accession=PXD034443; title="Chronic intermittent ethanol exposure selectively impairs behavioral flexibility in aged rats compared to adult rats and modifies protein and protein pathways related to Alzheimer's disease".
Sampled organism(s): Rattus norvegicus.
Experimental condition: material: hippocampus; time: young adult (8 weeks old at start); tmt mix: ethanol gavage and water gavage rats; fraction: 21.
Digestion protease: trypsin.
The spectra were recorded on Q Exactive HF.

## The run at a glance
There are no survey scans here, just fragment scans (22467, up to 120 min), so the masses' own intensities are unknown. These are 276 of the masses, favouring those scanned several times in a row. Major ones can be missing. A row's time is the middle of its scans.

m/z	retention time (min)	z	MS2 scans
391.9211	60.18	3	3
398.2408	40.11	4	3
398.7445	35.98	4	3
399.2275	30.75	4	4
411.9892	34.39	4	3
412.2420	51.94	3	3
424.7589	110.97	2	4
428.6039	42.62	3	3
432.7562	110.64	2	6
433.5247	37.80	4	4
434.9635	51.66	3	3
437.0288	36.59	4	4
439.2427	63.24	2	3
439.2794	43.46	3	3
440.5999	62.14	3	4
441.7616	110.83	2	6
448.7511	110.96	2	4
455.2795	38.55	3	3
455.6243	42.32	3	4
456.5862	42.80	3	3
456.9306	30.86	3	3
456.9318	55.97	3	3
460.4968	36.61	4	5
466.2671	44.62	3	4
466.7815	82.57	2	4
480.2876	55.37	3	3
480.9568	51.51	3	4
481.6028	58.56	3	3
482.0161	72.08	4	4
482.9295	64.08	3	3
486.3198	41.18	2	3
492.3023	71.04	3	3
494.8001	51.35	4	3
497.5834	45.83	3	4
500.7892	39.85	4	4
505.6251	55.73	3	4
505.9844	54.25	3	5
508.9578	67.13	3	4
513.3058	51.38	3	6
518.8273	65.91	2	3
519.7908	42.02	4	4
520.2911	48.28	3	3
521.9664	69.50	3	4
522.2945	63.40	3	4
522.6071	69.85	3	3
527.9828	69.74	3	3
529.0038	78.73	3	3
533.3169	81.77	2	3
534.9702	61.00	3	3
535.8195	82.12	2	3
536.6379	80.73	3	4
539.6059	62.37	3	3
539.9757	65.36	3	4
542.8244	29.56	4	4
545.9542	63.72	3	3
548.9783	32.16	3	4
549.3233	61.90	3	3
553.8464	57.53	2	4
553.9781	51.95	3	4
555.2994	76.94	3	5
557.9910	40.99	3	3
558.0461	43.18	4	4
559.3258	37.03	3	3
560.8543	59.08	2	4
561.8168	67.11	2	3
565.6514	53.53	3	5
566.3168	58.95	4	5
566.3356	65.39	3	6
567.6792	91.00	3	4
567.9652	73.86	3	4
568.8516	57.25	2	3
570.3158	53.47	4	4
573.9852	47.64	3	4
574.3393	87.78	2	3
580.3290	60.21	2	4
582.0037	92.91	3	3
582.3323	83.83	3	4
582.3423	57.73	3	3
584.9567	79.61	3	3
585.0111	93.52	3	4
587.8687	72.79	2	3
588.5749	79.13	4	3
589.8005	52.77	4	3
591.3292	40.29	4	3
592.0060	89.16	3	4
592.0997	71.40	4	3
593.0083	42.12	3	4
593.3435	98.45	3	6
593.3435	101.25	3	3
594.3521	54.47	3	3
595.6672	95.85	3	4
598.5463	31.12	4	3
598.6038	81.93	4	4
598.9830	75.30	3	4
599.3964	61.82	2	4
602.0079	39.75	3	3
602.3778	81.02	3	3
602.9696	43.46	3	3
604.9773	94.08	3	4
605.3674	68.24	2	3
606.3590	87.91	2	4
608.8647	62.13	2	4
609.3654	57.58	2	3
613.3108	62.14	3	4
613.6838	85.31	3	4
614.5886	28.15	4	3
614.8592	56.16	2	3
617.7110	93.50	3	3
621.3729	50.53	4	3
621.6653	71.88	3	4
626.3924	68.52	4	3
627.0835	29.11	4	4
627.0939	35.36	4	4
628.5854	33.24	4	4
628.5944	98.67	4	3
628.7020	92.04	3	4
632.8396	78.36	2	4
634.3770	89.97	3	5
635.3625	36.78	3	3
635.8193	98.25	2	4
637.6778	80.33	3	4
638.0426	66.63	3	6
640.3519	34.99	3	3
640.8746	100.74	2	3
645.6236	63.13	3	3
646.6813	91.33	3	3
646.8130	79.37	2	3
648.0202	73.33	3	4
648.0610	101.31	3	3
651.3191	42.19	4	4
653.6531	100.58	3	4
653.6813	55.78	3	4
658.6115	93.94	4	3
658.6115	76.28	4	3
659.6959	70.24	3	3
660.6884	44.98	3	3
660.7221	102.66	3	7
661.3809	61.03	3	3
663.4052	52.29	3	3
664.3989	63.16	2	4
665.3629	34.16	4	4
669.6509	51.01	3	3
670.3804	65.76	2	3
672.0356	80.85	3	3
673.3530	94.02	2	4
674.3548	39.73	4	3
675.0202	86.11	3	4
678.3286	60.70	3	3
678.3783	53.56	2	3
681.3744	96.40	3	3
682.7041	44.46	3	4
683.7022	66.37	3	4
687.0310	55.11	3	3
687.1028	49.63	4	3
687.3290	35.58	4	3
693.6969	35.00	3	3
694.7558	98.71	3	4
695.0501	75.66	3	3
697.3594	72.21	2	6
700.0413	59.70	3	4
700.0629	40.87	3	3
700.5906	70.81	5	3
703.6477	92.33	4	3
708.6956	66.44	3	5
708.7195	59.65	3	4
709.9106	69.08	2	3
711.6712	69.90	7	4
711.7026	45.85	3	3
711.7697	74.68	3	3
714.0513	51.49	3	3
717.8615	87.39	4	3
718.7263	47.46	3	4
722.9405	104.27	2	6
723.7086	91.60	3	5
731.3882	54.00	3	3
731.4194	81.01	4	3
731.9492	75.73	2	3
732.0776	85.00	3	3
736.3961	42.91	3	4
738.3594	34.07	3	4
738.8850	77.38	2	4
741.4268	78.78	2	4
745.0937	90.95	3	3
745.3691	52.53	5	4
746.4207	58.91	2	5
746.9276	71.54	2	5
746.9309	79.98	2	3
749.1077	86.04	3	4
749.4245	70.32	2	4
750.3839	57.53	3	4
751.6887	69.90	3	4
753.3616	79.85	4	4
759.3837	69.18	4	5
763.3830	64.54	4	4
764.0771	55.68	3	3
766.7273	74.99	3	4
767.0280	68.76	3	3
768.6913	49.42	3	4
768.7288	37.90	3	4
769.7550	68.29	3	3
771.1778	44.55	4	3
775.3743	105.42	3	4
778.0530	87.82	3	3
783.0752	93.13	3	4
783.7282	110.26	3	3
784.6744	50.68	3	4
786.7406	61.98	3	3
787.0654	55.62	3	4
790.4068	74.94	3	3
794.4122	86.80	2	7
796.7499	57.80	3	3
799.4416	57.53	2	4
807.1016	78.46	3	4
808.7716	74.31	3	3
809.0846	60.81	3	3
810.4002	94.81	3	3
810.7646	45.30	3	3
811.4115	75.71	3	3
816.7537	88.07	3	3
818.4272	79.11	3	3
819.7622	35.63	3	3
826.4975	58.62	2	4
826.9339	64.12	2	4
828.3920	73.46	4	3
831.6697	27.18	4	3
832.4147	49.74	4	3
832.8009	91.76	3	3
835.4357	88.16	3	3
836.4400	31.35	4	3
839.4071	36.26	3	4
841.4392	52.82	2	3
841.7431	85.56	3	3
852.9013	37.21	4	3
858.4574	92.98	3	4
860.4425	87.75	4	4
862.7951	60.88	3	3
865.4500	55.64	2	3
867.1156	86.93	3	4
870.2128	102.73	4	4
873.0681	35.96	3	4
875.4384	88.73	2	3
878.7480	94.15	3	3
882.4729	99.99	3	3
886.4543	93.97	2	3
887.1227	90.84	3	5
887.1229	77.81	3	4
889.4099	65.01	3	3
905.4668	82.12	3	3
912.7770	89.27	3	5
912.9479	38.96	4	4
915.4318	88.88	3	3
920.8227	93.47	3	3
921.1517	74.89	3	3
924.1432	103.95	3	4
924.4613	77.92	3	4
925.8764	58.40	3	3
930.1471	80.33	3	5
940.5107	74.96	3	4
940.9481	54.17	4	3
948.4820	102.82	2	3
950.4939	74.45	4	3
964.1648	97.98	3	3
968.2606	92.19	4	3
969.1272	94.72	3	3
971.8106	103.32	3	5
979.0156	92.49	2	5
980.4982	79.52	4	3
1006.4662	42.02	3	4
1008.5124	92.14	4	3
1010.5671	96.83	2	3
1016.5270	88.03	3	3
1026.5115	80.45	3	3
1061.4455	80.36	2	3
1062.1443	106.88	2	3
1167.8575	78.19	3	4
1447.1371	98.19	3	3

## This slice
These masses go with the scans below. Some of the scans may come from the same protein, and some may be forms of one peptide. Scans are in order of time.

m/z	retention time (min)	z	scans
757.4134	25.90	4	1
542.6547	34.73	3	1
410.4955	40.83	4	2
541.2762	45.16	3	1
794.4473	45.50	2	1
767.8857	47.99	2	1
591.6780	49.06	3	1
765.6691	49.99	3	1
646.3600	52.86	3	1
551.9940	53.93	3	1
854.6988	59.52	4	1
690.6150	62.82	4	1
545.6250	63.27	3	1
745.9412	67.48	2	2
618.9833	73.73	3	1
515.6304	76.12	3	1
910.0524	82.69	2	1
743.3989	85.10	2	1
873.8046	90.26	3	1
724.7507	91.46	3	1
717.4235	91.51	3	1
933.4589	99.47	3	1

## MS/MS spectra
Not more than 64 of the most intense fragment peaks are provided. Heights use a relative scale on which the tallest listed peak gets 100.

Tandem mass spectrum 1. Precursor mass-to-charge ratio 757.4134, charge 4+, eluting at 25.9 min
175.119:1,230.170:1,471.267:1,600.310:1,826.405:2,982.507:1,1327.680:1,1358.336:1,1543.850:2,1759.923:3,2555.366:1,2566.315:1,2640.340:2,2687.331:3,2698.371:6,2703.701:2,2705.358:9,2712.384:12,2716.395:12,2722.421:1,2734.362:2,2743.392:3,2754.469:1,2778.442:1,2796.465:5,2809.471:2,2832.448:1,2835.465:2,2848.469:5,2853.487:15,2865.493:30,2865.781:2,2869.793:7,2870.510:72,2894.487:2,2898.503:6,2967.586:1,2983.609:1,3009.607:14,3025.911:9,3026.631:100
Interpretation: [TMTpro]-SANK[TMTpro]EESEK[TMTpro]ERPEEQAPR
Match probability: 0.90
Protein: Ryanodine receptor 2 (Ryr2, B0LPN4)
Marked peaks:
| m/z | ion |
|---|---|
| 175.119 | y1 |
| 471.267 | y4 |
| 600.310 | y5 |
| 826.405 | y7 |
| 982.507 | y8 |
| 1543.850 | y10 |
| 1759.923 | y12 |
| 3026.631 | precursor |

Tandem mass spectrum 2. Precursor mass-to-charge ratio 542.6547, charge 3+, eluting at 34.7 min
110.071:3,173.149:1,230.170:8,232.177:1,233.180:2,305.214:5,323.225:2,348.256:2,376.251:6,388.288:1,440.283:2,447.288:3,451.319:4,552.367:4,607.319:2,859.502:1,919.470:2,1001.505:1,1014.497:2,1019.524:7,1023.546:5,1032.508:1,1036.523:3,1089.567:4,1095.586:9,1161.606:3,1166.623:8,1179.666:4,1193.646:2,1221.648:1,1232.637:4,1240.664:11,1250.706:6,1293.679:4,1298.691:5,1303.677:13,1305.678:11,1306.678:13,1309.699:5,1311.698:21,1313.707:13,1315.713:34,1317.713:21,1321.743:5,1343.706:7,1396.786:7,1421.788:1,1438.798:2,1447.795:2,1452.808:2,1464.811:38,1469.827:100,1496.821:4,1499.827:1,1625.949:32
Interpretation: [TMTpro]-AAISDQERK[TMTpro]
Match probability: 0.40
Protein: Ryanodine receptor 2 (Ryr2, B0LPN4), if the peptide is right
Marked peaks:
| m/z | ion |
|---|---|
| 305.214 | tag ion |
| 348.256 | a1 |
| 376.251 | b1 |
| 447.288 | b2 |
| 451.319 | y1 |
| 1019.524 | b7 |
| 1179.666 | y7 |
| 1250.706 | y8 |
| 1625.949 | precursor |

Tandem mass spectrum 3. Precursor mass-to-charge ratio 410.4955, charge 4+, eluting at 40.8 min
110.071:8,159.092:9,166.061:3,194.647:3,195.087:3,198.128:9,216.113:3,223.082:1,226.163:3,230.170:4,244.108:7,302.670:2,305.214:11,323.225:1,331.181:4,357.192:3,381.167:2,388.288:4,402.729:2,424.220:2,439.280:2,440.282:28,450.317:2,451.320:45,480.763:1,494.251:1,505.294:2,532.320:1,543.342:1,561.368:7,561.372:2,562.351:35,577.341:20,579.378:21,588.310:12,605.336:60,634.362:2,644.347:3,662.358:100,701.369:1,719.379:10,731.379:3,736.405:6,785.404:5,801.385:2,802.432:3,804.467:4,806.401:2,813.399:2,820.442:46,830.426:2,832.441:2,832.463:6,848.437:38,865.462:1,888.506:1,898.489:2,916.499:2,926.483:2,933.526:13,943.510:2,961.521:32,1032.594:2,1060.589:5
Interpretation: [TMTpro]-YHGWLVQK[TMTpro]
Match probability: 0.99
Protein: Glycolipid transfer protein (GLTP, B0BNM9)
Marked peaks:
| m/z | ion |
|---|---|
| 110.071 | immonium H |
| 159.092 | immonium W |
| 195.087 | internal HG |
| 216.113 | internal GW-CO |
| 226.163 | y1(2+) |
| 244.108 | internal GW |
| 305.214 | tag ion |
| 357.192 | internal GWL |
| 381.167 | internal HGW |
| 440.282 | a1 |
| 451.320 | y1 |
| 494.251 | internal HGWL |
| 561.368 | y2-H2O |
| 562.351 | y2-NH3 |
| 577.341 | a2 |
| 579.378 | y2 |
| 605.336 | b2 |
| 634.362 | a3 |
| 644.347 | b3-H2O |
| 662.358 | b3 |
| 820.442 | a4 |
| 830.426 | b4-H2O |
| 848.437 | b4 |
| 933.526 | a5 |
| 943.510 | b5-H2O |
| 961.521 | b5 |
| 1032.594 | a6 |
| 1060.589 | b6 |

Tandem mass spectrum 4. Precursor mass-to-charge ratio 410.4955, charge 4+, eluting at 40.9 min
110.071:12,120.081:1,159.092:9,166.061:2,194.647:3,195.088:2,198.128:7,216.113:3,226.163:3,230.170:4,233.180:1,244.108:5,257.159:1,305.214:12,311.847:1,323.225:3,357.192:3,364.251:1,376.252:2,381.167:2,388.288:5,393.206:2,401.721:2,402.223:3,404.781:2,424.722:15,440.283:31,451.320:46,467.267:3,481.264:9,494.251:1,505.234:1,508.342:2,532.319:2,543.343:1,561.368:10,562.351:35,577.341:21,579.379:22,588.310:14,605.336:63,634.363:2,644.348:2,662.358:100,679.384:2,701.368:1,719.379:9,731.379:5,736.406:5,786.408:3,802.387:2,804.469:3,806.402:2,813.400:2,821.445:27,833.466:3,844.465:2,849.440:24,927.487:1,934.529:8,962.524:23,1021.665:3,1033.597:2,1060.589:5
The same precursor as scan 3 and at about the same time. Shared peaks include that scan's b2, b3, b6, y1, y1(2+) and y2.
Interpretation: [TMTpro]-YHGWLVQK[TMTpro]
Match probability: 0.99
Protein: Glycolipid transfer protein (GLTP, B0BNM9)
Marked peaks:
| m/z | ion |
|---|---|
| 110.071 | immonium H |
| 159.092 | immonium W |
| 195.088 | internal HG |
| 216.113 | internal GW-CO |
| 226.163 | y1(2+) |
| 244.108 | internal GW |
| 305.214 | tag ion |
| 357.192 | internal GWL |
| 381.167 | internal HGW |
| 424.722 | b4(2+) |
| 440.283 | a1 |
| 451.320 | y1 |
| 481.264 | b5(2+) |
| 494.251 | internal HGWL |
| 561.368 | y2-H2O |
| 562.351 | y2-NH3 |
| 577.341 | a2 |
| 579.379 | y2 |
| 605.336 | b2 |
| 634.363 | a3 |
| 644.348 | b3-H2O |
| 662.358 | b3 |
| 1060.589 | b6 |

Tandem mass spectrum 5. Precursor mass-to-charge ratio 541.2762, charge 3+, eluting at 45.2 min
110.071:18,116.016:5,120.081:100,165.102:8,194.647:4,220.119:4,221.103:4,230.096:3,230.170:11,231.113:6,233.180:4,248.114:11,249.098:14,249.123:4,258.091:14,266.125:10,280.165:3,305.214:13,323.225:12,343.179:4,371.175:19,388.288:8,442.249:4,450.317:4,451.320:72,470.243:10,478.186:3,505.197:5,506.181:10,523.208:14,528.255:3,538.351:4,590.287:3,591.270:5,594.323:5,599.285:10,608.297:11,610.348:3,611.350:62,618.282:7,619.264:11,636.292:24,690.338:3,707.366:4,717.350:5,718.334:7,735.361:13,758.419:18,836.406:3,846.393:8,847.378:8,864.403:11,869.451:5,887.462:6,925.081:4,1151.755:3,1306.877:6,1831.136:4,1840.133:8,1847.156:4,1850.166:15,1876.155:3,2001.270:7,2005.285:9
Interpretation: QHPC[Carbamidomethyl]LVEFC[Carbamidomethyl]K[TMTpro]
Match probability: 0.99
Protein: Ryanodine receptor 2 (Ryr2, B0LPN4)
Marked peaks:
| m/z | ion |
|---|---|
| 110.071 | immonium H |
| 120.081 | immonium F |
| 230.096 | internal PC[Carbamidomethyl]-CO |
| 248.114 | b2-H2O |
| 249.098 | b2-NH3 |
| 258.091 | internal PC[Carbamidomethyl] |
| 266.125 | b2 |
| 305.214 | tag ion |
| 371.175 | internal PC[Carbamidomethyl]L |
| 451.320 | y1 |
| 470.243 | internal PC[Carbamidomethyl]LV |
| 505.197 | b4-H2O |
| 506.181 | b4-NH3 |
| 523.208 | b4 |
| 594.323 | y2-NH3 |
| 599.285 | internal PC[Carbamidomethyl]LVE |
| 608.297 | a5 |
| 611.350 | y2 |
| 618.282 | b5-H2O |
| 619.264 | b5-NH3 |
| 636.292 | b5 |
| 707.366 | a6 |
| 717.350 | b6-H2O |
| 718.334 | b6-NH3 |
| 735.361 | b6 |
| 758.419 | y3 |
| 836.406 | a7 |
| 846.393 | b7-H2O |
| 847.378 | b7-NH3 |
| 864.403 | b7 |
| 869.451 | y4-H2O |
| 887.462 | y4 |

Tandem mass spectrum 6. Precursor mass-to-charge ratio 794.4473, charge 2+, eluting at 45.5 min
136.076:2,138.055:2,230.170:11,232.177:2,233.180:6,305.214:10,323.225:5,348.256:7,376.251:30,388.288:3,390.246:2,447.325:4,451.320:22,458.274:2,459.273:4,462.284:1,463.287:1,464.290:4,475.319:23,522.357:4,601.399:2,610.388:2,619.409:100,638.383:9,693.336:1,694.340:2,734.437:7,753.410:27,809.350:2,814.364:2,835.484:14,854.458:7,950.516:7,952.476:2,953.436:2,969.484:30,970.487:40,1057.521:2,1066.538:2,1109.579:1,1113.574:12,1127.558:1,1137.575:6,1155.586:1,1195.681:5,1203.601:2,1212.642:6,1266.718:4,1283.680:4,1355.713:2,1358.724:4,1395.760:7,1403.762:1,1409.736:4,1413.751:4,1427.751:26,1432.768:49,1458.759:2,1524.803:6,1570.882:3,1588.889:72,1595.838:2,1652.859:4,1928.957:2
Interpretation: [TMTpro]-AVYDTDPAK[TMTpro]
Match probability: 0.99
Protein: Glycolipid transfer protein (GLTP, B0BNM9)
Marked peaks:
| m/z | ion |
|---|---|
| 136.076 | immonium Y |
| 305.214 | tag ion |
| 348.256 | a1 |
| 376.251 | b1 |
| 447.325 | a2 |
| 451.320 | y1 |
| 475.319 | b2 |
| 522.357 | y2 |
| 601.399 | y3-H2O |
| 610.388 | a3 |
| 619.409 | y3 |
| 638.383 | b3 |
| 734.437 | y4 |
| 753.410 | b4 |
| 835.484 | y5 |
| 854.458 | b5 |
| 950.516 | y6 |
| 969.484 | b6 |
| 1066.538 | b7 |
| 1109.579 | a8 |
| 1113.574 | y7 |
| 1137.575 | b8 |
| 1212.642 | y8 |

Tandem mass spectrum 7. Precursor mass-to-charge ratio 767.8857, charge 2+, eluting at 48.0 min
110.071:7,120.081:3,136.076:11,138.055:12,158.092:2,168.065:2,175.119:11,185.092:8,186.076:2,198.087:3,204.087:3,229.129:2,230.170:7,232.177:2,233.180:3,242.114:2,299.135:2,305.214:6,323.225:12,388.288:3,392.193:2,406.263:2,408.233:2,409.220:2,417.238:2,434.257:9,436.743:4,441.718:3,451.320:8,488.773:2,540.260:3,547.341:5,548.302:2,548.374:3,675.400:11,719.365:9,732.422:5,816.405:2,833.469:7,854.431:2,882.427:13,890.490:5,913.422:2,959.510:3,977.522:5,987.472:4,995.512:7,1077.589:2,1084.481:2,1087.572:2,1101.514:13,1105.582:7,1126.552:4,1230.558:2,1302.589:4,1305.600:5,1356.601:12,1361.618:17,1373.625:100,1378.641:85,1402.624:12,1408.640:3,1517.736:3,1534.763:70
Interpretation: [TMTpro]-ENGNYIMYAR
Match probability: 0.99
Protein: Disintegrin and metalloproteinase domain-containing protein 10 (Adam10, Q10743)
Marked peaks:
| m/z | ion |
|---|---|
| 136.076 | immonium Y |
| 158.092 | y1-NH3 |
| 175.119 | y1 |
| 229.129 | y2-NH3 |
| 305.214 | tag ion |
| 392.193 | y3-NH3 |
| 406.263 | a1 |
| 409.220 | y3 |
| 434.257 | b1 |
| 540.260 | y4 |
| 548.302 | b2 |
| 719.365 | b4 |
| 816.405 | y6 |
| 854.431 | a5 |
| 882.427 | b5 |
| 913.422 | y7-NH3 |
| 987.472 | y8 |
| 995.512 | b6 |
| 1084.481 | y9-NH3 |
| 1101.514 | y9 |
| 1126.552 | b7 |
| 1534.763 | precursor |

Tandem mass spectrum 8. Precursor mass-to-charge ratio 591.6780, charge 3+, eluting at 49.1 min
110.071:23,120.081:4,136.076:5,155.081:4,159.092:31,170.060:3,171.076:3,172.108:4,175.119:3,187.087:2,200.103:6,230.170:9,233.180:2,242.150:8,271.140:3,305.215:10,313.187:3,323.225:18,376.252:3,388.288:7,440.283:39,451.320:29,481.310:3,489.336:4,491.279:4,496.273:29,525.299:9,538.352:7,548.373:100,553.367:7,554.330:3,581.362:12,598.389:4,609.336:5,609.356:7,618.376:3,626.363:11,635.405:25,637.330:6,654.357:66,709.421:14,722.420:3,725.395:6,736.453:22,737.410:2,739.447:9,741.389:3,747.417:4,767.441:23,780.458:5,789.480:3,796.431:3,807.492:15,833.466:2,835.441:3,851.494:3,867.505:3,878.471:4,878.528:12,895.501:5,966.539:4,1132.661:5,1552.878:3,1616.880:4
Interpretation: [TMTpro]-WYIQAATSPK[TMTpro]
Match probability: 0.99
Protein: Voltage-dependent calcium channel subunit alpha-2/delta-3 (Cacna2d3, Q8CFG5)
Marked peaks:
| m/z | ion |
|---|---|
| 136.076 | immonium Y |
| 159.092 | immonium W |
| 172.108 | internal QA-CO |
| 200.103 | internal QA |
| 242.150 | internal IQ |
| 271.140 | internal QAA |
| 305.215 | tag ion |
| 313.187 | internal IQA |
| 451.320 | y1 |
| 548.373 | y2 |
| 618.376 | y3-NH3 |
| 626.363 | a2 |
| 635.405 | y3 |
| 654.357 | b2 |
| 736.453 | y4 |
| 739.447 | a3 |
| 767.441 | b3 |
| 789.480 | y5-H2O |
| 807.492 | y5 |
| 867.505 | a4 |
| 878.471 | b4-NH3 |
| 878.528 | y6 |
| 895.501 | b4 |
| 966.539 | b5 |

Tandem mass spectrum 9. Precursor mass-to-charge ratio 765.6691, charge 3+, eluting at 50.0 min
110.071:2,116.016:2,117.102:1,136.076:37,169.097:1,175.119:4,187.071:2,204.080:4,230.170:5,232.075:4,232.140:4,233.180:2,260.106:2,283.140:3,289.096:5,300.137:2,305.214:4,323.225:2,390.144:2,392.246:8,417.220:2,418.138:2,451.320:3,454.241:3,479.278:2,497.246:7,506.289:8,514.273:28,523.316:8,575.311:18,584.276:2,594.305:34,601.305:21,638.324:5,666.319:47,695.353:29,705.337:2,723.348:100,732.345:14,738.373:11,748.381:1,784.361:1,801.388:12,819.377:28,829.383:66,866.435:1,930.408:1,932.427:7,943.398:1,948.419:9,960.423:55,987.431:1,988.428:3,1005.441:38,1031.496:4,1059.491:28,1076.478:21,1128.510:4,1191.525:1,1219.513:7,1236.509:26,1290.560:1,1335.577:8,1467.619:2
Interpretation: [TMTpro]-SNC[Carbamidomethyl]YMVC[Carbamidomethyl]AGESMSPGQGR
Match probability: 0.99
Protein: Ryanodine receptor 2 (Ryr2, B0LPN4)
Marked peaks:
| m/z | ion |
|---|---|
| 136.076 | immonium Y |
| 175.119 | y1 |
| 187.071 | internal GE |
| 204.080 | internal C[Carbamidomethyl]A-CO |
| 232.075 | internal C[Carbamidomethyl]A |
| 232.140 | y2 |
| 260.106 | internal VC[Carbamidomethyl] |
| 283.140 | internal PGQ |
| 289.096 | internal C[Carbamidomethyl]AG |
| 305.214 | tag ion |
| 392.246 | b1 |
| 417.220 | y4 |
| 418.138 | internal C[Carbamidomethyl]AGE |
| 497.246 | y5-NH3 |
| 506.289 | b2 |
| 514.273 | y5 |
| 584.276 | y6-NH3 |
| 601.305 | y6 |
| 638.324 | a3 |
| 666.319 | b3 |
| 732.345 | y7 |
| 801.388 | a4 |
| 819.377 | y8 |
| 829.383 | b4 |
| 930.408 | y9-H2O |
| 932.427 | a5 |
| 943.398 | b5-NH3 |
| 948.419 | y9 |
| 960.423 | b5 |
| 987.431 | y10-H2O |
| 1005.441 | y10 |
| 1031.496 | a6 |
| 1059.491 | b6 |
| 1076.478 | y11 |
| 1191.525 | a7 |
| 1219.513 | b7 |
| 1236.509 | y12 |
| 1290.560 | b8 |
| 1335.577 | y13 |

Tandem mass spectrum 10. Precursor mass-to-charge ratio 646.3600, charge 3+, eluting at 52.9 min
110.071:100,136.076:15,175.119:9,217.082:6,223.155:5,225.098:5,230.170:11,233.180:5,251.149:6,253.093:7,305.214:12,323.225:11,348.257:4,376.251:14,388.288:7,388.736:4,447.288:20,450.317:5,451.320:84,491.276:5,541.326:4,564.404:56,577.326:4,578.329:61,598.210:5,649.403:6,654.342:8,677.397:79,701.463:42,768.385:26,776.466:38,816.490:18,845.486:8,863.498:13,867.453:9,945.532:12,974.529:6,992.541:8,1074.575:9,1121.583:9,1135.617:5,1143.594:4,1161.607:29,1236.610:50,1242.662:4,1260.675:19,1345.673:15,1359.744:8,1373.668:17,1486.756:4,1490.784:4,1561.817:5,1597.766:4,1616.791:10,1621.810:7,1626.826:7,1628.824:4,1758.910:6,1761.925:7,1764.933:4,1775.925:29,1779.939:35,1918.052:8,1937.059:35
Interpretation: [TMTpro]-AAMVVSEEDHLK[TMTpro]
Match probability: 0.99
Protein: Ryanodine receptor 2 (Ryr2, B0LPN4)
Marked peaks:
| m/z | ion |
|---|---|
| 110.071 | immonium H |
| 217.082 | internal SE |
| 223.155 | internal HL-CO |
| 225.098 | internal DH-CO |
| 251.149 | internal HL |
| 253.093 | internal DH |
| 305.214 | tag ion |
| 348.257 | a1 |
| 376.251 | b1 |
| 447.288 | b2 |
| 451.320 | y1 |
| 564.404 | y2 |
| 578.329 | b3 |
| 649.403 | a4 |
| 677.397 | b4 |
| 701.463 | y3 |
| 776.466 | b5 |
| 816.490 | y4 |
| 845.486 | b6-H2O |
| 863.498 | b6 |
| 945.532 | y5 |
| 974.529 | b7-H2O |
| 992.541 | b7 |
| 1074.575 | y6 |
| 1121.583 | b8 |
| 1143.594 | y7-H2O |
| 1161.607 | y7 |
| 1236.610 | b9 |
| 1242.662 | y8-H2O |
| 1260.675 | y8 |
| 1345.673 | a10 |
| 1359.744 | y9 |
| 1373.668 | b10 |
| 1486.756 | b11 |
| 1490.784 | y10 |
| 1561.817 | y11 |
| 1937.059 | precursor |

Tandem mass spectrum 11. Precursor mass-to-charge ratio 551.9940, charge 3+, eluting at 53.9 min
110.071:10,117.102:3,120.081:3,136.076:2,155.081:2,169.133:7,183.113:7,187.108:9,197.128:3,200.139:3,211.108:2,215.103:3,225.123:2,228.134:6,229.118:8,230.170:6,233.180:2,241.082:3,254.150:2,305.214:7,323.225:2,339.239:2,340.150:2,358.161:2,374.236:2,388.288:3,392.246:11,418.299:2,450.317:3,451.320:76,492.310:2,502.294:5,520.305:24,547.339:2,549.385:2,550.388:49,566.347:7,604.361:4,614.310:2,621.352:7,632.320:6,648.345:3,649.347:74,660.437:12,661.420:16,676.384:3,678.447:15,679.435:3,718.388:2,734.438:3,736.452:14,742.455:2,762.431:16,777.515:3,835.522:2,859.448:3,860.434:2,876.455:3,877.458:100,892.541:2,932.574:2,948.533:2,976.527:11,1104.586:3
Interpretation: [TMTpro]-SQELDVQVK[TMTpro]
Match probability: 0.99
Protein: Extended synaptotagmin-1 (Esyt1, Q9Z1X1)
Marked peaks:
| m/z | ion |
|---|---|
| 187.108 | internal DV-CO |
| 200.139 | internal VQ-CO |
| 215.103 | internal DV |
| 228.134 | internal VQ |
| 229.118 | internal LD |
| 305.214 | tag ion |
| 340.150 | internal ELD-H2O |
| 358.161 | internal ELD |
| 392.246 | b1 |
| 451.320 | y1 |
| 492.310 | a2 |
| 502.294 | b2-H2O |
| 520.305 | b2 |
| 550.388 | y2 |
| 621.352 | a3 |
| 632.320 | b3-NH3 |
| 649.347 | b3 |
| 660.437 | y3-H2O |
| 661.420 | y3-NH3 |
| 678.447 | y3 |
| 734.438 | a4 |
| 762.431 | b4 |
| 777.515 | y4 |
| 859.448 | b5-H2O |
| 860.434 | b5-NH3 |
| 877.458 | b5 |
| 892.541 | y5 |
| 948.533 | a6 |
| 976.527 | b6 |
| 1104.586 | b7 |

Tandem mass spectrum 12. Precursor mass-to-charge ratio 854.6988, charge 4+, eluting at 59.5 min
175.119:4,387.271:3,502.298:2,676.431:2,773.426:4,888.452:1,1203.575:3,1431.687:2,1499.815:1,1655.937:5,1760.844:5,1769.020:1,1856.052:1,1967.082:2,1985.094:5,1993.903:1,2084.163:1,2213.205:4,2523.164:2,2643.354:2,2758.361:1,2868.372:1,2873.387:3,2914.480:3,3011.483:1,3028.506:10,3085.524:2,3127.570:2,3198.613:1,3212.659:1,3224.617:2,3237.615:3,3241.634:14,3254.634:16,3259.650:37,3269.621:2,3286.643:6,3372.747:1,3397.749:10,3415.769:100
Interpretation: [TMTpro]-RK[TMTpro]PNYSSVDLSEVEWEDRDDVLR
Match probability: 0.99
Protein: Voltage-dependent calcium channel subunit alpha-2/delta-3 (Cacna2d3, Q8CFG5)
Marked peaks:
| m/z | ion |
|---|---|
| 175.119 | y1 |
| 387.271 | y3 |
| 502.298 | y4 |
| 773.426 | y6 |
| 888.452 | y7 |
| 1203.575 | y9 |
| 1431.687 | y11 |
| 1655.937 | b9 |
| 1760.844 | y14 |
| 1769.020 | b10 |
| 1856.052 | b11 |
| 1967.082 | b12-H2O |
| 1985.094 | b12 |
| 2084.163 | b13 |
| 2213.205 | b14 |
| 2523.164 | y21 |
| 2643.354 | b17 |
| 2914.480 | b19 |
| 3011.483 | b20-H2O |
| 3224.617 | b22-NH3 |
| 3241.634 | b22 |
| 3415.769 | precursor |

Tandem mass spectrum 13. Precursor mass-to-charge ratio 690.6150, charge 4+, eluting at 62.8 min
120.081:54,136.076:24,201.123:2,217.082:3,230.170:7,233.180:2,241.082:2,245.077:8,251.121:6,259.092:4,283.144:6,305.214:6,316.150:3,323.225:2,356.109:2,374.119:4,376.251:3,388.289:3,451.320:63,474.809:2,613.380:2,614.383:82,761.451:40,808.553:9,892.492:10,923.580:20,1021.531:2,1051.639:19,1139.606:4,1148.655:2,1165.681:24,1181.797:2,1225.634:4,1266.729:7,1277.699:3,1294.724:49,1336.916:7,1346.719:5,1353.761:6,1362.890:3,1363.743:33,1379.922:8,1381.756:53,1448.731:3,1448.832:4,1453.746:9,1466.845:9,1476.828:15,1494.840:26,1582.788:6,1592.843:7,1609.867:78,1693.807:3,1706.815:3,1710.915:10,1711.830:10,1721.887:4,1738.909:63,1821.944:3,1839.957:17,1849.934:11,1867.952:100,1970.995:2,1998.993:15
Interpretation: [TMTpro]-AK[TMTpro]DQNESLDEEMFYK[TMTpro]
Match probability: 0.99
Protein: FERM domain containing kindlin 2 (Fermt2, A0A8I6G699)
Marked peaks:
| m/z | ion |
|---|---|
| 120.081 | immonium F |
| 136.076 | immonium Y |
| 201.123 | internal SL |
| 217.082 | internal ES |
| 241.082 | internal EE-H2O |
| 245.077 | internal DE |
| 259.092 | internal EE |
| 305.214 | tag ion |
| 316.150 | internal SLD |
| 356.109 | internal DEE-H2O |
| 374.119 | internal DEE |
| 376.251 | b1 |
| 451.320 | y1 |
| 614.383 | y2 |
| 761.451 | y3 |
| 808.553 | b2 |
| 892.492 | y4 |
| 923.580 | b3 |
| 1021.531 | y5 |
| 1051.639 | b4 |
| 1148.655 | b5-NH3 |
| 1165.681 | b5 |
| 1266.729 | a6 |
| 1277.699 | b6-NH3 |
| 1294.724 | b6 |
| 1353.761 | a7 |
| 1363.743 | b7-H2O |
| 1381.756 | b7 |
| 1466.845 | a8 |
| 1476.828 | b8-H2O |
| 1494.840 | b8 |
| 1592.843 | b9-NH3 |
| 1609.867 | b9 |
| 1710.915 | a10 |
| 1721.887 | b10-NH3 |
| 1738.909 | b10 |
| 1839.957 | a11 |
| 1849.934 | b11-H2O |
| 1867.952 | b11 |
| 1970.995 | a12 |
| 1998.993 | b12 |

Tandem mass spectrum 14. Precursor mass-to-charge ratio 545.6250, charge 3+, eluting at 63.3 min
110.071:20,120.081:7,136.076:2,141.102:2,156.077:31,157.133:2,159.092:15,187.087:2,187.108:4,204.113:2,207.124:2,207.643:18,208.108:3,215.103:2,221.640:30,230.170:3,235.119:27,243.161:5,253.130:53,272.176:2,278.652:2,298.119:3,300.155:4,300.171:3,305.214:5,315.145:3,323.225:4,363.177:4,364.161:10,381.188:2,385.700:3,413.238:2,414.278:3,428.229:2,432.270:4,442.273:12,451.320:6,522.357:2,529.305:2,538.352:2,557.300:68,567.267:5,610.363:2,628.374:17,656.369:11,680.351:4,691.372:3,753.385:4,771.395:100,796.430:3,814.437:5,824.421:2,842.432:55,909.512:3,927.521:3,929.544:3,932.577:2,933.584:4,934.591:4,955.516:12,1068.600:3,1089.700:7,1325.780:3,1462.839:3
Interpretation: [TMTpro]-HDVDALLWQPH
Match probability: 0.99
Protein: NudC domain-containing protein 1 (Nudcd1, A0A9K3Y8F7)
Marked peaks:
| m/z | ion |
|---|---|
| 110.071 | immonium H |
| 156.077 | y1 |
| 159.092 | immonium W |
| 187.108 | internal DV-CO |
| 215.103 | internal DV |
| 221.640 | b1(2+) |
| 235.119 | y2-H2O |
| 253.130 | y2 |
| 272.176 | internal LW-CO |
| 300.155 | internal DAL |
| 300.171 | internal LW |
| 305.214 | tag ion |
| 315.145 | internal WQ |
| 363.177 | y3-H2O |
| 364.161 | y3-NH3 |
| 381.188 | y3 |
| 413.238 | internal DALL |
| 414.278 | a1 |
| 428.229 | internal LWQ |
| 442.273 | b1 |
| 529.305 | a2 |
| 557.300 | b2 |
| 567.267 | y4 |
| 628.374 | a3 |
| 656.369 | b3 |
| 680.351 | y5 |
| 753.385 | b4-H2O |
| 771.395 | b4 |
| 814.437 | a5 |
| 824.421 | b5-H2O |
| 842.432 | b5 |
| 927.521 | a6 |
| 955.516 | b6 |
| 1068.600 | b7 |

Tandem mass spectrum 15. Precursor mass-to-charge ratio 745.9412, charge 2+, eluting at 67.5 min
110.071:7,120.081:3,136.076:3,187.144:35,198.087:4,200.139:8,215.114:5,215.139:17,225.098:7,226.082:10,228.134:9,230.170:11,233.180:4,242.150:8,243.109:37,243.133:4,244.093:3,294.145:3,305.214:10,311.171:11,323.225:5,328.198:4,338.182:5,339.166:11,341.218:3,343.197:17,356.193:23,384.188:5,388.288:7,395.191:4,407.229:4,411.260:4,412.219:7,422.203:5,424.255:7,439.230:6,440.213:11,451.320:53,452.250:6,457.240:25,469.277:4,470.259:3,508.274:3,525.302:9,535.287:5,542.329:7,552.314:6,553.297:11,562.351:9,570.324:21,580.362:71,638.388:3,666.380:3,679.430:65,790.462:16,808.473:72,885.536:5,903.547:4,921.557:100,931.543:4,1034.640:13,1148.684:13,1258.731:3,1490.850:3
Interpretation: TLQNILEVEK[TMTpro]
Match probability: 0.99
Protein: Glycolipid transfer protein (GLTP, B0BNM9)
Marked peaks:
| m/z | ion |
|---|---|
| 187.144 | a2 |
| 200.139 | internal NI-CO |
| 215.114 | internal QN-CO |
| 215.139 | b2 |
| 228.134 | internal NI |
| 242.150 | internal LQ |
| 243.109 | internal QN |
| 243.133 | internal LE |
| 305.214 | tag ion |
| 341.218 | internal NIL |
| 343.197 | b3 |
| 356.193 | internal LQN |
| 439.230 | b4-H2O |
| 440.213 | b4-NH3 |
| 451.320 | y1 |
| 457.240 | b4 |
| 469.277 | internal LQNI |
| 470.259 | internal NILE |
| 542.329 | a5 |
| 552.314 | b5-H2O |
| 553.297 | b5-NH3 |
| 562.351 | y2-H2O |
| 570.324 | b5 |
| 580.362 | y2 |
| 666.380 | b6-NH3 |
| 679.430 | y3 |
| 790.462 | y4-H2O |
| 808.473 | y4 |
| 903.547 | y5-H2O |
| 921.557 | y5 |
| 1034.640 | y6 |
| 1148.684 | y7 |
| 1258.731 | y8-H2O |

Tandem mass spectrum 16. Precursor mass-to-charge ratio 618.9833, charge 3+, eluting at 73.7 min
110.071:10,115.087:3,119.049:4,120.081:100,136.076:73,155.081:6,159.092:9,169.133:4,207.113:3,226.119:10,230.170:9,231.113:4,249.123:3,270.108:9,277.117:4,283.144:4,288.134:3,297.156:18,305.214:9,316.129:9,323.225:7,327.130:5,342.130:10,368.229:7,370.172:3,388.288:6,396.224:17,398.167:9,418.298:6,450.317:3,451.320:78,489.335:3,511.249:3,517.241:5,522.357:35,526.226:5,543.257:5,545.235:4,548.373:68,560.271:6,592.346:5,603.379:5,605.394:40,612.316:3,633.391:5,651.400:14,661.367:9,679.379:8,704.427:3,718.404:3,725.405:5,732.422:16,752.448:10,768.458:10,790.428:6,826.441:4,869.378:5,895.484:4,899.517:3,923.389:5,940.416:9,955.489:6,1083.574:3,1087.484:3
Interpretation: WELNPGDGAFYGPK[TMTpro]
Match probability: 0.99
Protein: Threonine--tRNA ligase 1, cytoplasmic (Tars1, Q5XHY5)
Marked peaks:
| m/z | ion |
|---|---|
| 120.081 | immonium F |
| 136.076 | immonium Y |
| 155.081 | internal PG |
| 159.092 | immonium W |
| 270.108 | internal PGD |
| 288.134 | a2 |
| 305.214 | tag ion |
| 316.129 | b2 |
| 327.130 | internal PGDG |
| 398.167 | internal PGDGA |
| 451.320 | y1 |
| 526.226 | b4-NH3 |
| 543.257 | b4 |
| 545.235 | internal PGDGAF |
| 548.373 | y2 |
| 605.394 | y3 |
| 768.458 | y4 |
| 869.378 | b8 |
| 923.389 | b9-NH3 |
| 940.416 | b9 |
| 1087.484 | b10 |

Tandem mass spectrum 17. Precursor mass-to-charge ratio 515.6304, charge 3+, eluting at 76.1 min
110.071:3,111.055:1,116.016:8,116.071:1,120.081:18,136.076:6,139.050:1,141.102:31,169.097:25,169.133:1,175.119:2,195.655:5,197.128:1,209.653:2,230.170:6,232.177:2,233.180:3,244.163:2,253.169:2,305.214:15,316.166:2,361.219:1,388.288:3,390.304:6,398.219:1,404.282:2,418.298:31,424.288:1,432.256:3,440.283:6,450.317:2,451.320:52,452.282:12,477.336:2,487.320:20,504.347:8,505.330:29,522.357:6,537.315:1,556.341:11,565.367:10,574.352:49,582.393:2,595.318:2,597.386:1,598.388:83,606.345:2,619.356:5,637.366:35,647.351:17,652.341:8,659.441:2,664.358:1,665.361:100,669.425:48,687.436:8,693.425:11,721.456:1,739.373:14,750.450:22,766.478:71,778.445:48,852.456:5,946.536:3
Interpretation: [TMTpro]-FLQISGYAVSR
Match probability: 0.90
Protein: Ryanodine receptor 2 (Ryr2, B0LPN4)
Marked peaks:
| m/z | ion |
|---|---|
| 120.081 | immonium F |
| 136.076 | immonium Y |
| 175.119 | y1 |
| 305.214 | tag ion |
| 361.219 | y3 |
| 424.288 | a1 |
| 432.256 | y4 |
| 452.282 | b1 |
| 565.367 | b2 |
| 595.318 | y5 |
| 652.341 | y6 |
| 693.425 | b3 |
| 739.373 | y7 |
| 852.456 | y8 |

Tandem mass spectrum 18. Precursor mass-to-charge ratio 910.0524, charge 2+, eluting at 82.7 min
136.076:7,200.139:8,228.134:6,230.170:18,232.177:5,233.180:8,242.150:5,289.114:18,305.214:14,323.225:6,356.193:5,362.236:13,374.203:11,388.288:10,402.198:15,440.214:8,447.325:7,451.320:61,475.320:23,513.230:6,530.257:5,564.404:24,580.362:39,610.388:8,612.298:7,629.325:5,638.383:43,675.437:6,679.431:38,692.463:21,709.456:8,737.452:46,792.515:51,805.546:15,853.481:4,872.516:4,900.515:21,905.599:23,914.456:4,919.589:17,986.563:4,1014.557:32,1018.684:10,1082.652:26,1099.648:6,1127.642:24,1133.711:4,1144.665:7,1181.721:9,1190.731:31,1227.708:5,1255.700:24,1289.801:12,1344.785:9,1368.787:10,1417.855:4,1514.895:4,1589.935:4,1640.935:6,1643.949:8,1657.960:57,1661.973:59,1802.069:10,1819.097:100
Interpretation: [TMTpro]-GLYVYNLQLK[TMTpro]
Match probability: 0.99
Protein: WD repeat-containing protein 41 (Wdr41, B2RYI7)
Marked peaks:
| m/z | ion |
|---|---|
| 136.076 | immonium Y |
| 200.139 | internal NL-CO |
| 228.134 | internal NL |
| 242.150 | internal LQ |
| 305.214 | tag ion |
| 356.193 | internal NLQ |
| 362.236 | b1 |
| 447.325 | a2 |
| 451.320 | y1 |
| 475.320 | b2 |
| 564.404 | y2 |
| 610.388 | a3 |
| 638.383 | b3 |
| 675.437 | y3-NH3 |
| 692.463 | y3 |
| 709.456 | a4 |
| 737.452 | b4 |
| 805.546 | y4 |
| 872.516 | a5 |
| 900.515 | b5 |
| 919.589 | y5 |
| 986.563 | a6 |
| 1014.557 | b6 |
| 1082.652 | y6 |
| 1099.648 | a7 |
| 1127.642 | b7 |
| 1181.721 | y7 |
| 1227.708 | a8 |
| 1255.700 | b8 |
| 1344.785 | y8 |
| 1368.787 | b9 |
| 1819.097 | precursor |

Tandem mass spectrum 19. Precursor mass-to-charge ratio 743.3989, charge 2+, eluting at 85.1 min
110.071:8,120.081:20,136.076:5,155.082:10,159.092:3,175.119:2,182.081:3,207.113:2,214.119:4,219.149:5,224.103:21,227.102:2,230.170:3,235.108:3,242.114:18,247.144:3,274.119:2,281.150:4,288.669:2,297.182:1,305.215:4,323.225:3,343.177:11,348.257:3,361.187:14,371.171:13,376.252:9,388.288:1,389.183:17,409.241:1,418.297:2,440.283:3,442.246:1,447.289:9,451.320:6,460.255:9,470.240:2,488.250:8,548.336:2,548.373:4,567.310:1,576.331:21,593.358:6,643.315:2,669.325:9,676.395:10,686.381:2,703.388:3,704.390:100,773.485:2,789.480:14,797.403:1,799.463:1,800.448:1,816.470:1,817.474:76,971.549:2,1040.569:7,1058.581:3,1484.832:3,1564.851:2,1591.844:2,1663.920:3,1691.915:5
Interpretation: [TMTpro]-AAEQIPGSFVY
Match probability: 0.99
Protein: Voltage-dependent calcium channel subunit alpha-2/delta-3 (Cacna2d3, Q8CFG5)
Marked peaks:
| m/z | ion |
|---|---|
| 120.081 | immonium F |
| 136.076 | immonium Y |
| 155.082 | internal PG |
| 182.081 | y1 |
| 207.113 | internal SF-CO |
| 219.149 | internal FV-CO |
| 224.103 | internal PGS-H2O |
| 235.108 | internal SF |
| 242.114 | internal PGS |
| 247.144 | internal FV |
| 281.150 | y2 |
| 305.215 | tag ion |
| 348.257 | a1 |
| 376.252 | b1 |
| 389.183 | internal PGSF |
| 447.289 | b2 |
| 488.250 | internal PGSFV |
| 548.336 | a3 |
| 576.331 | b3 |
| 669.325 | y6 |
| 676.395 | a4 |
| 686.381 | b4-H2O |
| 704.390 | b4 |
| 789.480 | a5 |
| 799.463 | b5-H2O |
| 800.448 | b5-NH3 |
| 817.474 | b5 |
| 971.549 | b7 |
| 1040.569 | b8-H2O |
| 1058.581 | b8 |

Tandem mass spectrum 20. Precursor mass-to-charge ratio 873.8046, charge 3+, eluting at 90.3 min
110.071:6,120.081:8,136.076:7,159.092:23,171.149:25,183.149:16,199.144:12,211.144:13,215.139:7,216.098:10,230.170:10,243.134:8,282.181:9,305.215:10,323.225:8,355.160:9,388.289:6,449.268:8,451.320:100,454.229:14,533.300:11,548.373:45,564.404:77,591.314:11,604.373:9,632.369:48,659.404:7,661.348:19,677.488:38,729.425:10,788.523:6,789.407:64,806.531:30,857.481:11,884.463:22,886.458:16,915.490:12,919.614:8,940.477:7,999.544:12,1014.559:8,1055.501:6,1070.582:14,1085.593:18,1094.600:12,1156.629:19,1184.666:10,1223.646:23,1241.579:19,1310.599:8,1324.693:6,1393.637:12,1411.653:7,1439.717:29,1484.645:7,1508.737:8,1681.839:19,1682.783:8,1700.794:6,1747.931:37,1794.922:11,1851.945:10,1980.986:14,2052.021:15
Interpretation: VVWDLDRPLETDC[Carbamidomethyl]TLELLK[TMTpro]
Match probability: 0.99
Protein: Threonine--tRNA ligase 1, cytoplasmic (Tars1, Q5XHY5)
Marked peaks:
| m/z | ion |
|---|---|
| 159.092 | immonium W |
| 171.149 | a2 |
| 199.144 | b2 |
| 305.215 | tag ion |
| 451.320 | y1 |
| 564.404 | y2 |
| 677.488 | y3 |
| 788.523 | y4-H2O |
| 806.531 | y4 |
| 884.463 | b7 |
| 919.614 | y5 |
| 1094.600 | b9 |
| 1223.646 | b10 |
| 1324.693 | b11 |
| 1439.717 | b12 |
| 1682.783 | b14-H2O |
| 1700.794 | b14 |

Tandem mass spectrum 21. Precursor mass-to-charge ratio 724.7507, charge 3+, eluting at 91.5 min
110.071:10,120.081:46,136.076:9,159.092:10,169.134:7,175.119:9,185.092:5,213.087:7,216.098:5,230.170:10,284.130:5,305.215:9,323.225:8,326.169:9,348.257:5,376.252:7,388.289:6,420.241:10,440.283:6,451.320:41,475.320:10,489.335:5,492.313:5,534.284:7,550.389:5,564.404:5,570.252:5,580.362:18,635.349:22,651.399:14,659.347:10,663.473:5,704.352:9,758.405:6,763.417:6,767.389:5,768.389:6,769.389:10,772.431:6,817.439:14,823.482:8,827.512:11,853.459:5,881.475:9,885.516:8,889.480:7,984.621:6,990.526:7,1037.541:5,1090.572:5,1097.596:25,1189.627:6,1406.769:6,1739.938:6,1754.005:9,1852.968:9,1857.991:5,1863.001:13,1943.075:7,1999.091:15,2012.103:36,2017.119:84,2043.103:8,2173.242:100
Interpretation: unidentified

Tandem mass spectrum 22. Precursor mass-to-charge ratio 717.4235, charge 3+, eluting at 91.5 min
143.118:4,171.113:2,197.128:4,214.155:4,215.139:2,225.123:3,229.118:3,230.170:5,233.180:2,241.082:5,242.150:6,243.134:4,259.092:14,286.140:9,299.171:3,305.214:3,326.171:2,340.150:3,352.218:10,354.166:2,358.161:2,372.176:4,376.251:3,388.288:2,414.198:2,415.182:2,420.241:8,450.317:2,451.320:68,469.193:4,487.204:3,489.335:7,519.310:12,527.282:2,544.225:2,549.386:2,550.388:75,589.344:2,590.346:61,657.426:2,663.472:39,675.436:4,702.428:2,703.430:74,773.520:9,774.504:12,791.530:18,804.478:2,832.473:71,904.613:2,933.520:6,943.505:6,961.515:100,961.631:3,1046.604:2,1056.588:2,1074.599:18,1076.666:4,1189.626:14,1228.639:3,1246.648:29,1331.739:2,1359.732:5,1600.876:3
Interpretation: [TMTpro]-DVAIEEIDGLQLVK[TMTpro]
Match probability: 0.99
Protein: Voltage-dependent calcium channel subunit alpha-2/delta-3 (Cacna2d3, Q8CFG5)
Marked peaks:
| m/z | ion |
|---|---|
| 143.118 | internal VA-CO |
| 171.113 | internal VA |
| 214.155 | internal LQ-CO |
| 215.139 | internal IE-CO |
| 225.123 | internal IE-H2O |
| 229.118 | internal ID |
| 241.082 | internal EE-H2O |
| 242.150 | internal LQ |
| 243.134 | internal IE |
| 259.092 | internal EE |
| 286.140 | internal IDG |
| 299.171 | internal GLQ |
| 305.214 | tag ion |
| 340.150 | internal EID-H2O |
| 354.166 | internal IEE-H2O |
| 358.161 | internal EID |
| 372.176 | internal IEE |
| 414.198 | internal DGLQ |
| 415.182 | internal EIDG |
| 420.241 | b1 |
| 451.320 | y1 |
| 487.204 | internal EEID |
| 519.310 | b2 |
| 550.388 | y2 |
| 590.346 | b3 |
| 663.472 | y3 |
| 675.436 | a4 |
| 703.430 | b4 |
| 773.520 | y4-H2O |
| 774.504 | y4-NH3 |
| 791.530 | y4 |
| 804.478 | a5 |
| 832.473 | b5 |
| 904.613 | y5 |
| 933.520 | a6 |
| 943.505 | b6-H2O |
| 961.515 | b6 |
| 961.631 | y6 |
| 1046.604 | a7 |
| 1056.588 | b7-H2O |
| 1074.599 | b7 |
| 1076.666 | y7 |
| 1189.626 | b8 |
| 1228.639 | b9-H2O |
| 1246.648 | b9 |
| 1331.739 | a10 |
| 1359.732 | b10 |
| 1600.876 | b12 |

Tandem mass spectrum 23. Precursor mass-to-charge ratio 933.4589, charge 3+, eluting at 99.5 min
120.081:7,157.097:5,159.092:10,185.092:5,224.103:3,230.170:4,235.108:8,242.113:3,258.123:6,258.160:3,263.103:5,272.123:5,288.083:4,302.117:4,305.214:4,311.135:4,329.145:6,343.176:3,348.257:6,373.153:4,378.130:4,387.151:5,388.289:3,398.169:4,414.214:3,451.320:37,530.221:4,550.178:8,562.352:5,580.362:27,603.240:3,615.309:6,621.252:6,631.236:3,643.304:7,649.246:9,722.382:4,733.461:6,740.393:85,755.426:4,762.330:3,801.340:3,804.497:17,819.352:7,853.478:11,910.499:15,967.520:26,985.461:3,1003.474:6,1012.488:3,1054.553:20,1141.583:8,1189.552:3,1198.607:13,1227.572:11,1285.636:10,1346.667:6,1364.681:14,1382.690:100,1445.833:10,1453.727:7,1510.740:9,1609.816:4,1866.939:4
Interpretation: DFDDGVLGLAWVGAPSGSSGGIC[Carbamidomethyl]EK[TMTpro]
Match probability: 0.99
Protein: Disintegrin and metalloproteinase domain-containing protein 10 (Adam10, Q10743)
Marked peaks:
| m/z | ion |
|---|---|
| 120.081 | immonium F |
| 157.097 | internal GV |
| 159.092 | immonium W |
| 185.092 | internal PS |
| 224.103 | internal PSG-H2O |
| 235.108 | a2 |
| 242.113 | internal PSG |
| 258.123 | internal AW |
| 263.103 | b2 |
| 272.123 | internal DGV |
| 288.083 | internal DDG |
| 305.214 | tag ion |
| 329.145 | internal PSGS |
| 343.176 | internal WVG |
| 378.130 | b3 |
| 387.151 | internal DDGV |
| 414.214 | internal AWVG |
| 451.320 | y1 |
| 550.178 | b5 |
| 562.352 | y2-H2O |
| 580.362 | y2 |
| 621.252 | a6 |
| 631.236 | b6-H2O |
| 649.246 | b6 |
| 722.382 | y3-H2O |
| 740.393 | y3 |
| 762.330 | b7 |
| 801.340 | b8-H2O |
| 819.352 | b8 |
| 853.478 | y4 |
| 910.499 | y5 |
| 967.520 | y6 |
| 985.461 | b10-H2O |
| 1003.474 | b10 |
| 1054.553 | y7 |
| 1141.583 | y8 |
| 1189.552 | b11 |
| 1198.607 | y9 |
| 1285.636 | y10 |
| 1364.681 | y11-H2O |
| 1382.690 | y11 |
| 1453.727 | y12 |
| 1510.740 | y13 |
| 1609.816 | y14 |
| 1866.939 | y16 |

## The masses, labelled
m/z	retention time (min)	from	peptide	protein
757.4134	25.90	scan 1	[TMTpro]-SANK[TMTpro]EESEK[TMTpro]ERPEEQAPR	Ryr2
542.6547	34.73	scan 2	[TMTpro]-AAISDQERK[TMTpro] (only a guess)	Ryr2, if the peptide is right
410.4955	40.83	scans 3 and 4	[TMTpro]-YHGWLVQK[TMTpro]	GLTP
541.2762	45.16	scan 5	QHPC[Carbamidomethyl]LVEFC[Carbamidomethyl]K[TMTpro]	Ryr2
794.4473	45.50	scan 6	[TMTpro]-AVYDTDPAK[TMTpro]	GLTP
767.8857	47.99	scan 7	[TMTpro]-ENGNYIMYAR	Adam10
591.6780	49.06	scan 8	[TMTpro]-WYIQAATSPK[TMTpro]	Cacna2d3
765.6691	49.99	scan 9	[TMTpro]-SNC[Carbamidomethyl]YMVC[Carbamidomethyl]AGESMSPGQGR	Ryr2
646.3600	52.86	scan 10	[TMTpro]-AAMVVSEEDHLK[TMTpro]	Ryr2
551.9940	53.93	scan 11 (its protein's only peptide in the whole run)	[TMTpro]-SQELDVQVK[TMTpro]	Esyt1 (rests on one peptide)
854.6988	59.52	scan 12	[TMTpro]-RK[TMTpro]PNYSSVDLSEVEWEDRDDVLR	Cacna2d3
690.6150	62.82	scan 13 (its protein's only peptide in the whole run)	[TMTpro]-AK[TMTpro]DQNESLDEEMFYK[TMTpro]	Fermt2 (rests on one peptide)
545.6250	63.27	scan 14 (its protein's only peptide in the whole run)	[TMTpro]-HDVDALLWQPH	Nudcd1 (rests on one peptide)
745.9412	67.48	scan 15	TLQNILEVEK[TMTpro]	GLTP
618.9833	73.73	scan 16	WELNPGDGAFYGPK[TMTpro]	Tars1
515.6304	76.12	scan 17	[TMTpro]-FLQISGYAVSR	Ryr2
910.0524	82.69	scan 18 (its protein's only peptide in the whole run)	[TMTpro]-GLYVYNLQLK[TMTpro]	Wdr41 (rests on one peptide)
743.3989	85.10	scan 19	[TMTpro]-AAEQIPGSFVY	Cacna2d3
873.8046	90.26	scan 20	VVWDLDRPLETDC[Carbamidomethyl]TLELLK[TMTpro]	Tars1
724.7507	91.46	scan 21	unlabelled	-
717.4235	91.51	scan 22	[TMTpro]-DVAIEEIDGLQLVK[TMTpro]	Cacna2d3
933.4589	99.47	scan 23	DFDDGVLGLAWVGAPSGSSGGIC[Carbamidomethyl]EK[TMTpro]	Adam10

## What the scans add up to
- Scans 1, 5, 9, 10 and 17: 5 peptides of Ryanodine receptor 2 (Ryr2, B0LPN4). These scans cover residues 907-916, 1476-1493, 2887-2897, 3322-3333 and 4203-4220 of its 4955 residues. Scan 2 may belong here too.
- Scans 3, 4, 6 and 15: 3 peptides of Glycolipid transfer protein (GLTP, B0BNM9). These scans cover residues 58-66, 69-78 and 139-146 of its 209 residues.
- Scans 7 and 23: 2 peptides of Disintegrin and metalloproteinase domain-containing protein 10 (Adam10, Q10743). These scans cover residues 323-347 and 412-421 of its 749 residues.
- Scans 8, 12, 19 and 22: 4 peptides of Voltage-dependent calcium channel subunit alpha-2/delta-3 (Cacna2d3, Q8CFG5). These scans cover residues 76-89, 246-255, 544-566 and 767-777 of its 1085 residues.
- Scans 16 and 20: 2 peptides of Threonine--tRNA ligase 1, cytoplasmic (Tars1, Q5XHY5). These scans cover residues 97-115 and 502-515 of its 695 residues.